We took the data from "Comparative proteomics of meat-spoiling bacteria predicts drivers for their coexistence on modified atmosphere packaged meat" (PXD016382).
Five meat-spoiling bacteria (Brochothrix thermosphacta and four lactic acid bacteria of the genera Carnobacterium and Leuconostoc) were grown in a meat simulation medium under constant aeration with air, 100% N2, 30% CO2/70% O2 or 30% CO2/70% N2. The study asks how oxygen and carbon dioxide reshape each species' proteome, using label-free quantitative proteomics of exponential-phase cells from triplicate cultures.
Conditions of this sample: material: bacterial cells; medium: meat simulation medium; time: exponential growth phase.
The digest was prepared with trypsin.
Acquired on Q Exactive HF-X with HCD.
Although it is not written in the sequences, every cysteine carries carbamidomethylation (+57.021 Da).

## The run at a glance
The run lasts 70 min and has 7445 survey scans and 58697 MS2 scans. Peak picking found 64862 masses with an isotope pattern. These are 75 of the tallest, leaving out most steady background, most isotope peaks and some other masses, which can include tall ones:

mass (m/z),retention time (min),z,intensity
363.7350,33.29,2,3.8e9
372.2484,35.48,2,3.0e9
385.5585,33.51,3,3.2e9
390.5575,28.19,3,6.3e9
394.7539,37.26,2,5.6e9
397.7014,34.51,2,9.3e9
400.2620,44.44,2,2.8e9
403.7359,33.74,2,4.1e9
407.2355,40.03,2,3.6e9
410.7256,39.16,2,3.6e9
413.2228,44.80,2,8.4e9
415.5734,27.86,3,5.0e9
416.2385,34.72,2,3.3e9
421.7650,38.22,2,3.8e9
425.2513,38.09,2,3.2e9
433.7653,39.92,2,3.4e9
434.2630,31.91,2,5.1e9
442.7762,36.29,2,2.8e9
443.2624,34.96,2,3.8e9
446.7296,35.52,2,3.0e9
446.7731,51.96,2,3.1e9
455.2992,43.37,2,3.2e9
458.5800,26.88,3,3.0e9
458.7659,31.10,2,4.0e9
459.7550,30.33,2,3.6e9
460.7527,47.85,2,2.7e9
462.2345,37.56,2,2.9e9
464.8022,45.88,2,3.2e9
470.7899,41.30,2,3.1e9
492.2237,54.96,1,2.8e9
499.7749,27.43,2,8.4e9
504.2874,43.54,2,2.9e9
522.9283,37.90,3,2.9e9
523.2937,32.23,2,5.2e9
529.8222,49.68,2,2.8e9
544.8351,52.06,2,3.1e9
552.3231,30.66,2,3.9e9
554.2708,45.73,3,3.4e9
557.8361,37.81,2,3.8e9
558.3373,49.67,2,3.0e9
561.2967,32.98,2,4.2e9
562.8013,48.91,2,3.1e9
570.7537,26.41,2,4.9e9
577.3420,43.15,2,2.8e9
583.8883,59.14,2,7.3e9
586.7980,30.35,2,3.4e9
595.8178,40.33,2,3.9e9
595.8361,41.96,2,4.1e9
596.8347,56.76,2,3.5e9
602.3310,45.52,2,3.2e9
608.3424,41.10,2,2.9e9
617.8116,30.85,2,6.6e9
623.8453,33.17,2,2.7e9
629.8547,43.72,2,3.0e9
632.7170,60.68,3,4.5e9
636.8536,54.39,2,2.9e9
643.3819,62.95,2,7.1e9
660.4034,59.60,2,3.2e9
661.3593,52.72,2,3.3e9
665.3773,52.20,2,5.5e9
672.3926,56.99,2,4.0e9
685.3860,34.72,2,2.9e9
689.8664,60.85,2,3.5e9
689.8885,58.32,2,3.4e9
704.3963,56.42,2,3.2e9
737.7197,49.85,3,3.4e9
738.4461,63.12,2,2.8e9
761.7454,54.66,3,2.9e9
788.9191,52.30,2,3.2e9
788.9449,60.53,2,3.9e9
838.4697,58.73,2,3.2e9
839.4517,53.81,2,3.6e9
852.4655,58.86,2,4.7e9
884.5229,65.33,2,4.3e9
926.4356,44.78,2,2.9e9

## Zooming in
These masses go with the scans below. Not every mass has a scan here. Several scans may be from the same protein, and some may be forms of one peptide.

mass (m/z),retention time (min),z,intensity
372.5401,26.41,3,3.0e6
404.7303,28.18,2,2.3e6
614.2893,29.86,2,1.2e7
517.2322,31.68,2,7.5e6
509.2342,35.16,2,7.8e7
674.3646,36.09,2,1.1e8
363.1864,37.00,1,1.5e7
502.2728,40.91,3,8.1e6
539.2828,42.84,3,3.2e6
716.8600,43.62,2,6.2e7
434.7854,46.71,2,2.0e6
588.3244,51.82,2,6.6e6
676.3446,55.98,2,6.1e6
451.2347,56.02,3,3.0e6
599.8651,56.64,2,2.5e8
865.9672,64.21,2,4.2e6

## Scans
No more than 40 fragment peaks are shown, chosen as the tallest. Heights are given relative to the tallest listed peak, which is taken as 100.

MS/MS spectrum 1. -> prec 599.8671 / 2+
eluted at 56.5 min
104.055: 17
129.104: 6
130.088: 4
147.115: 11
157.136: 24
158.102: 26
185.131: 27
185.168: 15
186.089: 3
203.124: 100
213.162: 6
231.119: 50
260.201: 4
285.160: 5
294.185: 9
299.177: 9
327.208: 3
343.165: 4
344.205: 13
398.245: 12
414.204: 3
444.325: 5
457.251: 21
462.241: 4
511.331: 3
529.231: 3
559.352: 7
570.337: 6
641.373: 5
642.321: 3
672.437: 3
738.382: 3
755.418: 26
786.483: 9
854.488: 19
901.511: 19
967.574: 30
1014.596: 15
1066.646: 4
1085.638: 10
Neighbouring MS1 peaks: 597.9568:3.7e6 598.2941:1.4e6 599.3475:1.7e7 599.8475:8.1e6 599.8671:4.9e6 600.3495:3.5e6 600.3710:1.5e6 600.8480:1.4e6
Fragment ions: y1 +K 147.115; y2 +I 260.201; y4 +AI 444.325; y5 +D 559.352; y6 +I 672.437; y7 +N 786.483; y8 +D 901.511; y9 +L 1014.596; y10 +A 1085.638; b2 +IA 185.131; y1-H2O 129.104; y1-NH3 130.088; b7-NH3 738.382; a2 157.136; int(LDN) 343.165; int(ALDN) 414.204
Proposed sequence: IALDNIDAIIK [99%]

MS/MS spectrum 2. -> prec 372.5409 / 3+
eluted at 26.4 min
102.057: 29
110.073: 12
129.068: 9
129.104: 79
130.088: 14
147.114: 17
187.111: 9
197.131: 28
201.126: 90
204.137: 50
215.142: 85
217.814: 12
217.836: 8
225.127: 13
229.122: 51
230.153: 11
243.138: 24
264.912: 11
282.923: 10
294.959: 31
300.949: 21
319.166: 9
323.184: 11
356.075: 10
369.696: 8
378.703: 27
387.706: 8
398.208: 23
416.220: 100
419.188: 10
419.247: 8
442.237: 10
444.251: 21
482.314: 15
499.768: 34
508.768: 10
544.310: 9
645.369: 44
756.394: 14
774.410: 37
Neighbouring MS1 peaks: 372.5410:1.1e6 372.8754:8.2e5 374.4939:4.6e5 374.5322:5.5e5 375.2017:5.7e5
Fragment ions: y1 +K 147.114; y2 +G 204.137; y3 +N[Deamidated] 319.166; y4 +P 416.220; y5 +K 544.310; y6 +T 645.369; y6++ 323.184; y7 +E 774.410; y7++ 387.706; y8++ +I 444.251; y9++ +E 508.768; b2 +VE 229.122; y1-H2O 129.104; y1-NH3 130.088; y2-NH3 187.111; y4-H2O 398.208; y7-H2O 756.394; y7-H2O++ 378.703; y9-H2O++ 499.768; a2 201.126; int(EI-CO) 215.142; int(EI-H2O) 225.127; int(TK) 230.153; int(EI) 243.138; int(TKPN[Deamidated]) 442.237; E immonium 102.057
Proposed sequence: VEIETKPN[Deamidated]GK [99%]

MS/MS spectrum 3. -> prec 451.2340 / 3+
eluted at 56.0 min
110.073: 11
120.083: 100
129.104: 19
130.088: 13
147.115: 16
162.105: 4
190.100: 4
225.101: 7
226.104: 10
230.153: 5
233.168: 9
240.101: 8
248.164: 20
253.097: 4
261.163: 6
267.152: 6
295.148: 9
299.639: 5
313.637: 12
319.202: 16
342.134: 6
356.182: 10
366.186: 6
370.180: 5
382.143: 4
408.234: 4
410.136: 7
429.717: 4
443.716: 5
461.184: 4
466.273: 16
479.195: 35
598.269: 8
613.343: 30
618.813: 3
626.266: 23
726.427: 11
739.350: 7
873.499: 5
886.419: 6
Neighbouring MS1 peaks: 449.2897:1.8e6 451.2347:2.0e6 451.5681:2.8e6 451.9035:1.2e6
Fragment ions: y1 +K 147.115; y2 +T 248.164; y3 +A 319.202; y4 +F 466.273; y5 +F 613.343; y6 +I 726.427; y7 +F 873.499; b3 +PED 342.134; b4 +H 479.195; b4++ 240.101; b5 +F 626.266; b5++ 313.637; b6 +I 739.350; b6++ 370.180; b7 +F 886.419; b7++ 443.716; y1-H2O 129.104; y1-NH3 130.088; y2-H2O 230.153; y10-H2O++ 618.813; b4-H2O 461.184; a5 598.269; int(DH-CO) 225.101; int(FI-CO) 233.168; int(DH) 253.097; int(FI) 261.163; int(FF-CO) 267.152; int(FF) 295.148; int(FFA) 366.186; int(EDH) 382.143; int(FIF) 408.234; H immonium 110.073; F immonium 120.083
Proposed sequence: PEDHFIFFATK [99%]

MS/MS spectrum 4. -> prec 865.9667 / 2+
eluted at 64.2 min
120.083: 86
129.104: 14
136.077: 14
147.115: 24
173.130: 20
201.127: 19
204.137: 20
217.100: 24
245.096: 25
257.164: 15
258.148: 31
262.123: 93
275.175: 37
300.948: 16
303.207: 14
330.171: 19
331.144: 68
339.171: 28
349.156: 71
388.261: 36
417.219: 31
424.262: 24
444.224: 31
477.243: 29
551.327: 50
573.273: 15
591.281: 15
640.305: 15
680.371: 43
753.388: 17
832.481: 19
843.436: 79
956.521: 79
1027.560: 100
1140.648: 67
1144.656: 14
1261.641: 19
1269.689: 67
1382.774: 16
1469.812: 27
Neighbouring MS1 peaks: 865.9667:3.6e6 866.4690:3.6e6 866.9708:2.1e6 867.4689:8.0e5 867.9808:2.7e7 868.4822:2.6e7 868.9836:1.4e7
Fragment ions: y1 +K 147.115; y2 +Q 275.175; y3 +I 388.261; y4 +Y 551.327; y5 +E 680.371; y6 +Y 843.436; y7 +L 956.521; y8 +A 1027.560; y9 +L 1140.648; y10 +E 1269.689; y11 +L 1382.774; y12 +S 1469.812; b2 +FN 262.123; b3 +S 349.156; b5 +LE 591.281; y1-H2O 129.104; y2-H2O 257.164; y2-NH3 258.148; b2-NH3 245.096; b3-H2O 331.144; b5-H2O 573.273; int(SL-CO) 173.130; int(SL) 201.127; int(SLE) 330.171; int(ALYE) 477.243; F immonium 120.083; Y immonium 136.077
Proposed sequence: FNSLELALYEYIQK [99%]

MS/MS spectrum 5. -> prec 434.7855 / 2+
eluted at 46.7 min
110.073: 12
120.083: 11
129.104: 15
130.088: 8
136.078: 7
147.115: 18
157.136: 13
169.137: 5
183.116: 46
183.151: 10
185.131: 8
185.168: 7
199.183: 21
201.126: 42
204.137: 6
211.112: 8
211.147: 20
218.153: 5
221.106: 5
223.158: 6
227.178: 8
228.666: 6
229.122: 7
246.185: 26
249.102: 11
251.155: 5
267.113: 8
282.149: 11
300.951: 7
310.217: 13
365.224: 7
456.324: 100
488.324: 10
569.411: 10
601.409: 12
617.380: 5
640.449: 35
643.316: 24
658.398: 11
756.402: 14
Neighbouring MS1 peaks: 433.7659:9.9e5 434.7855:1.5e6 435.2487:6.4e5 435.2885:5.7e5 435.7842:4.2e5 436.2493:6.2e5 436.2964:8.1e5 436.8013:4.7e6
Fragment ions: y1 +K 147.115; y2 +V 246.185; y4 +PI 456.324; y4++ 228.666; y5 +L 569.411; y6 +A 640.449; b2 +EV 229.122; y1-H2O 129.104; y1-NH3 130.088; b2-H2O 211.112; b3-H2O 282.149; a2 201.126; int(AL-CO) 157.136; int(LP-CO) 183.151; int(AL) 185.131; int(LP) 211.147; int(PIV) 310.217
Proposed sequence: EVALPIVK [99%]

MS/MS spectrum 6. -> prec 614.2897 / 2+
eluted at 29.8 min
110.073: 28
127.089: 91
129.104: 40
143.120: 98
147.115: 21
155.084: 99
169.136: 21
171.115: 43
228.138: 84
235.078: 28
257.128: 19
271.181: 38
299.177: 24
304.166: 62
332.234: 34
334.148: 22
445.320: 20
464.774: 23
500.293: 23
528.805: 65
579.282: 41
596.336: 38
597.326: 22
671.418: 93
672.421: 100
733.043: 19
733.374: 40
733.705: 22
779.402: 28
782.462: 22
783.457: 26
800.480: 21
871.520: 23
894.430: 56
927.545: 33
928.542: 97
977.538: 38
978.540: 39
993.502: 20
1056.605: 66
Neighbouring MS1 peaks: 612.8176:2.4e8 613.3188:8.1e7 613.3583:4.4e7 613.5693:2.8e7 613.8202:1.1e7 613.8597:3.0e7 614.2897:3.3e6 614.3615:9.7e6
Fragment ions: y5 579.282; y7 +SI 779.402; y8 +D 894.430; y9 +V 993.502; b2 +M[Oxidation]S 235.078; b3 +V 334.148
Proposed sequence: M[Oxidation]SVDSISETSR [90%]

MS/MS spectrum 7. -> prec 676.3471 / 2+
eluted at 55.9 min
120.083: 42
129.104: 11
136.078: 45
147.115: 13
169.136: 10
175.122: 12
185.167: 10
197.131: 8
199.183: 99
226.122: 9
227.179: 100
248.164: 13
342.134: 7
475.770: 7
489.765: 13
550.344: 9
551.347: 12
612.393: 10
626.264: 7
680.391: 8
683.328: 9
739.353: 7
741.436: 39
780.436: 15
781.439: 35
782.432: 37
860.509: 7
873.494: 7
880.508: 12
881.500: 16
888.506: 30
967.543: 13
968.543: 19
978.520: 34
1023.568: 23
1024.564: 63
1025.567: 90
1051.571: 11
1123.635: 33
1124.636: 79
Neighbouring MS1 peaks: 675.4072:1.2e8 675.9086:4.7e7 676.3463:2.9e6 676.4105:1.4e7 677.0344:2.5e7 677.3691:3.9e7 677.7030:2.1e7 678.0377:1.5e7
Same neutral mass as scan 3, at another charge and at about the same time. Shared peaks include that scan's b3, b5, b6, y1, y2 and y7.
Fragment ions: y1 +K 147.115; y2 +T 248.164; y7 873.494; b3 +PED 342.134; b5 +HF 626.264; b6 +I 739.353; y1-H2O 129.104; F immonium 120.083
Proposed sequence: PEDHFIFFATK [85%]

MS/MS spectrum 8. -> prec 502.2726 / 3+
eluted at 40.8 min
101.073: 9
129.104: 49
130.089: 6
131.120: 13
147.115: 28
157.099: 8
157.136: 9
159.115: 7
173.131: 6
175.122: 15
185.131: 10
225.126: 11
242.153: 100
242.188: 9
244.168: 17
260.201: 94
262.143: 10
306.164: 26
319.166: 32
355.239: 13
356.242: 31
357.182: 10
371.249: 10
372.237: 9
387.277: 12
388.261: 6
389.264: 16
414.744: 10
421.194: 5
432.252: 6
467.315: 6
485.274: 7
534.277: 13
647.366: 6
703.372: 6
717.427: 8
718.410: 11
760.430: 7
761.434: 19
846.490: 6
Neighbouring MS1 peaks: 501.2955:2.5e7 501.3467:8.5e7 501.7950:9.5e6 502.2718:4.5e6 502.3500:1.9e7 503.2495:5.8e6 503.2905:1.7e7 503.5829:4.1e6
Fragment ions: y1 +R 175.122; y2 +M 306.164; y3 +D 421.194; y4 +L 534.277; y5 +I 647.366; y6 +A 718.410; a2 173.131; Q immonium 101.073
Proposed sequence: LSDKQSQAILDMR [90%]

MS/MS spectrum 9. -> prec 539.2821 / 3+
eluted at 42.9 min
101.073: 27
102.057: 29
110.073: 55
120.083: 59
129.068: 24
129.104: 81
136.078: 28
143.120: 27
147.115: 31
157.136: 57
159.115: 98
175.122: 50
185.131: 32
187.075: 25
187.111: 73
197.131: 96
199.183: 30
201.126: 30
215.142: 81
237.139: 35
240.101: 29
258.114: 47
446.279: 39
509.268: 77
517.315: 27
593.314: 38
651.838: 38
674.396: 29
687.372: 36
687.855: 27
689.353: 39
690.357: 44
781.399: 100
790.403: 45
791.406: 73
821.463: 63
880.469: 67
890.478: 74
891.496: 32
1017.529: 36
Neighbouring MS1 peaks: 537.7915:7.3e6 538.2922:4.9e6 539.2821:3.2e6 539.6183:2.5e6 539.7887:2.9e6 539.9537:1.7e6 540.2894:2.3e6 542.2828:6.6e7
Fragment ions: y1 +R 175.122; y5 593.314; y7 +ST 781.399; y8 +V 880.469; y9 +H 1017.529; y9++ 509.268; y12++ +DAV 651.838; a1 102.057; a2 215.142; int(ADA) 258.114; H immonium 110.073
Proposed sequence: ELADAVHVSTSTVMR [90%]

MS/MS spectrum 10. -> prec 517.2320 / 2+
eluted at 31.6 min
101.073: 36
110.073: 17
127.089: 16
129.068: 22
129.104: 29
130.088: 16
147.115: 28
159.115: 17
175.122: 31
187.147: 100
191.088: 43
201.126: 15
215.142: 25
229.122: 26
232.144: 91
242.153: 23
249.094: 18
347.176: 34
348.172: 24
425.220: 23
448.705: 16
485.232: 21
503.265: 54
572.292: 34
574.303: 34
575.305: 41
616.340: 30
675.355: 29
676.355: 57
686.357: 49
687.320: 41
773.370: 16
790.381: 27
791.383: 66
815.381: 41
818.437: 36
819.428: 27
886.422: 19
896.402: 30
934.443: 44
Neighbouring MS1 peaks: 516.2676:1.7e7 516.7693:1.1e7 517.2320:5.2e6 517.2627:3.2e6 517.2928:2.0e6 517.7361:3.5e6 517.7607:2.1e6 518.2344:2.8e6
Fragment ions: y1 +R 175.122; y3 +SY 425.220; y4 +F 572.292; y5 +D 687.320; y6 +Q 815.381; y7 +A 886.422; a2 191.088; p-CH4SO++ 485.232; Q immonium 101.073
Proposed sequence: M[Oxidation]AQDFSYR [99%]
Probably mixed in: GALDTAGVDGR (2+, m/z 516.27): b2 129.068; y2 232.144; b3 242.153; y3 347.176; y5 503.265; y6 574.303; y7 675.355; y8 790.381

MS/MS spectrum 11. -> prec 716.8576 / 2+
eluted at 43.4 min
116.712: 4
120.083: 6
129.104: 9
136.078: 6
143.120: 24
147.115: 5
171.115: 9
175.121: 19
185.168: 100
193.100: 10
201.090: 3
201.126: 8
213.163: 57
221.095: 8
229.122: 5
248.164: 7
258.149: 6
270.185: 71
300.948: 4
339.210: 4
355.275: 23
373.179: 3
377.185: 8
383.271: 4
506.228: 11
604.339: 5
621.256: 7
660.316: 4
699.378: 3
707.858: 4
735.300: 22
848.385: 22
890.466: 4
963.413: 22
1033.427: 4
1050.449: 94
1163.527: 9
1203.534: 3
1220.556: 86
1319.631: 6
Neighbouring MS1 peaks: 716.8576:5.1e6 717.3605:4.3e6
Fragment ions: y1 +R 175.121; y3 +SD 377.185; y4 +E 506.228; y5 +D 621.256; y6 +N 735.300; y7 +L 848.385; y8 +D 963.413; y9 +S 1050.449; y10 +I 1163.527; y11 +G 1220.556; y12 +V 1319.631; y12++ 660.316; b2 +IV 213.163; b3 +G 270.185; b4 +I 383.271; y9-NH3 1033.427; y11-NH3 1203.534; a2 185.168; a4 355.275; p-H2O++ 707.858; int(GI-CO) 143.120; int(GI) 171.115; int(IS) 201.126; int(DL) 229.122; int(GIS) 258.149; int(GISD) 373.179
Proposed sequence: IVGISDLNDESDR [99%]

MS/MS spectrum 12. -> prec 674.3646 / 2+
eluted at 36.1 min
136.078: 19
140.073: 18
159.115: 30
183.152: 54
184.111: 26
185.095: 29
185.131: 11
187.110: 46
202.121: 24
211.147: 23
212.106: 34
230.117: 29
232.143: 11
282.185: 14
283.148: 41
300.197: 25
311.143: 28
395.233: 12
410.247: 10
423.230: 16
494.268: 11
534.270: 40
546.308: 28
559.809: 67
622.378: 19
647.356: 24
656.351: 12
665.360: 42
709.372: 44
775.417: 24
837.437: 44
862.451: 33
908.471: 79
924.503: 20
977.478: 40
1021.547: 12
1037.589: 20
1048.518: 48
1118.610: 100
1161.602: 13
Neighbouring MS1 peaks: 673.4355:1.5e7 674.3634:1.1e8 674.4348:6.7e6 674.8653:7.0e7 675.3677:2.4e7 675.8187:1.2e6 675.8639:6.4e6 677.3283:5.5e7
Fragment ions: y2 +GR 232.143; y5 +SVQ 546.308; y6 +Y 709.372; y7 +Q 837.437; y8 +A 908.471; y10 +PI 1118.610; y10++ 559.809; b2 +QT 230.117; b2-H2O 212.106; b4-NH3 423.230; b5-NH3 494.268; a2 202.121; p-H2O++ 665.360; int(PI-CO) 183.152; int(IA) 185.131; int(PI) 211.147; int(PIA) 282.185; int(PIAQ) 410.247; Y immonium 136.078
Proposed sequence: QTPIAQYSVQGR [99%]
Probably mixed in: SVIADSGAIGGTGSR (2+, m/z 674.36): b2 187.110; b3 300.197; y6 534.270; y7 647.356; y9 775.417; y10 862.451; y11 977.478; y12 1048.518; y13 1161.602

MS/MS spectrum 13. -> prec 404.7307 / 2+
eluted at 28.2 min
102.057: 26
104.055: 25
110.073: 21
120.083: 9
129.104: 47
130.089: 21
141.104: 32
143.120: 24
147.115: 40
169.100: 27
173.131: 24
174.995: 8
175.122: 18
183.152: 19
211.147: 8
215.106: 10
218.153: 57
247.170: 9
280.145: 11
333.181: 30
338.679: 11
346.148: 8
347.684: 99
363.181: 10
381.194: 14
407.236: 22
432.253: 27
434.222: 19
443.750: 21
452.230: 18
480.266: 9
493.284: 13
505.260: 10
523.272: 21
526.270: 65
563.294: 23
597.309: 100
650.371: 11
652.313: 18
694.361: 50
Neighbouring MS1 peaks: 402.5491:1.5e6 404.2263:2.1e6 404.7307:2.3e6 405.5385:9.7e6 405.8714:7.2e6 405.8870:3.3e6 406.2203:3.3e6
Fragment ions: y1 +R 175.122; y4 +STY 526.270; y5 +A 597.309; y6 +P 694.361; y6++ 347.684; b2 +LP 211.147; y6-H2O++ 338.679; a2 183.152
Proposed sequence: LPASTYR as its M+1 isotope [95%]

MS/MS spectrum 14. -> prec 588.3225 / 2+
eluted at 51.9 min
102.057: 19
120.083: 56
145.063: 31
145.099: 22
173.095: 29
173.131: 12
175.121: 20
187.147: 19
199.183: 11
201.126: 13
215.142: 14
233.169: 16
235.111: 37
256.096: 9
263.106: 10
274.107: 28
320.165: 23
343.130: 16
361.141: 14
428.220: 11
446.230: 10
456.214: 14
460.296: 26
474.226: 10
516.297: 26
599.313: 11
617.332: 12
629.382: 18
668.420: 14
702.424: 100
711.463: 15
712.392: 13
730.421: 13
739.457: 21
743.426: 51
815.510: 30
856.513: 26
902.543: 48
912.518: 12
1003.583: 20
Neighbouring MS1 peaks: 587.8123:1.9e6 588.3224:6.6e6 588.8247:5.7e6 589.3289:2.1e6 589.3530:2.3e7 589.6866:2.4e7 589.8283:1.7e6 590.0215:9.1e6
Fragment ions: y1 +R 175.121; y4 +TLA 460.296; y6 +IE 702.424; y7 +L 815.510; y8 +S 902.543; y9++ +E 516.297; b2 +SG 145.063; b3 +E 274.107; b4 +S 361.141; b5 +L 474.226; b3-H2O 256.096; b4-H2O 343.130; b5-H2O 456.214; a5 446.230; int(SL-CO) 173.131; int(TL-CO) 187.147; int(SL) 201.126; int(TL) 215.142; E immonium 102.057
Proposed sequence: SGESLIETLAR [90%]
Probably mixed in: TAFLNININR (2+, m/z 588.34): b2 173.095; b3 320.165; y5 629.382; y6 743.426; y7 856.513; y8 1003.583

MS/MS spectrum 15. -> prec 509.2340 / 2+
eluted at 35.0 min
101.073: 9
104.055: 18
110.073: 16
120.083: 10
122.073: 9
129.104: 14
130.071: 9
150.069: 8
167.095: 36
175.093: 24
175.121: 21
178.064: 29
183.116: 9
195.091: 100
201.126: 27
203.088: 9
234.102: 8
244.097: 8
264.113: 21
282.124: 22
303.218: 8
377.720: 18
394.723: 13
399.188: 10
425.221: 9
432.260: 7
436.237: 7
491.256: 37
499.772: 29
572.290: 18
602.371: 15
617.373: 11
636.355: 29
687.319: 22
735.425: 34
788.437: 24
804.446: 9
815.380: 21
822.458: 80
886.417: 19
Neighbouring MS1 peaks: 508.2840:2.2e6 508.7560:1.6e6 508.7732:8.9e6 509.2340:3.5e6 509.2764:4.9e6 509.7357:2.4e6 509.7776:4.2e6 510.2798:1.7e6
Relative to scan 10, the neutral mass is about 16.00 Da lighter. The peaks in common include scan 10's y1, y3, y4, y5, y6 and y7.
Fragment ions: y1 +R 175.121; y3 +SY 425.221; y4 +F 572.290; y5 +D 687.319; y6 +Q 815.380; y7 +A 886.417; b2 +MA 203.088; y6-H2O++ 399.188; a2 175.093; Q immonium 101.073; M immonium 104.055; F immonium 120.083
Proposed sequence: MAQDFSYR [99%]

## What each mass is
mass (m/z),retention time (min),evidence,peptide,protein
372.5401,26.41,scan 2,VEIETKPN[Deamidated]GK,gyrA
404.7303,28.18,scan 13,LPASTYR as its M+1 isotope,gyrA
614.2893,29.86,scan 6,M[Oxidation]SVDSISETSR,gyrA
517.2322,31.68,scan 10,M[Oxidation]AQDFSYR,gyrA
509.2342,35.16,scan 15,MAQDFSYR,gyrA
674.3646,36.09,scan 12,QTPIAQYSVQGR,gyrA
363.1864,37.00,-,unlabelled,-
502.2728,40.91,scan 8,LSDKQSQAILDMR,gyrA
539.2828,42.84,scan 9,ELADAVHVSTSTVMR,MurR/RpiR family transcriptional regulator (A0A1D2K6E9)
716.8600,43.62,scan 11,IVGISDLNDESDR,gyrA
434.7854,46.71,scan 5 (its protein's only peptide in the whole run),EVALPIVK,Cell division protein (A0A1D2L4Y5) (rests on one peptide)
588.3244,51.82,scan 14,SGESLIETLAR,NUDIX domain-containing protein (A0A1D2L5I8)
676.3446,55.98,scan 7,PEDHFIFFATK,gyrA
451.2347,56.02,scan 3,PEDHFIFFATK,gyrA
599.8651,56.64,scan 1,IALDNIDAIIK,gyrA
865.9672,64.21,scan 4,FNSLELALYEYIQK,MurR/RpiR family transcriptional regulator (A0A1D2K6E9)

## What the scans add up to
- Scans 1, 2, 3, 6, 7, 8, 10, 11, 12, 13 and 15: 9 peptides of DNA gyrase subunit A (gyrA, A0A2X0Q2P5). These scans cover residues 93-100, 247-256, 286-298, 385-395, 416-428, 519-525, 608-618, 722-733 and 774-784 of its 847 residues.
- Scans 4 and 9: 2 peptides of MurR/RpiR family transcriptional regulator (BTBSAS_20054, A0A1D2K6E9). These scans cover residues 10-23 and 35-49 of its 241 residues.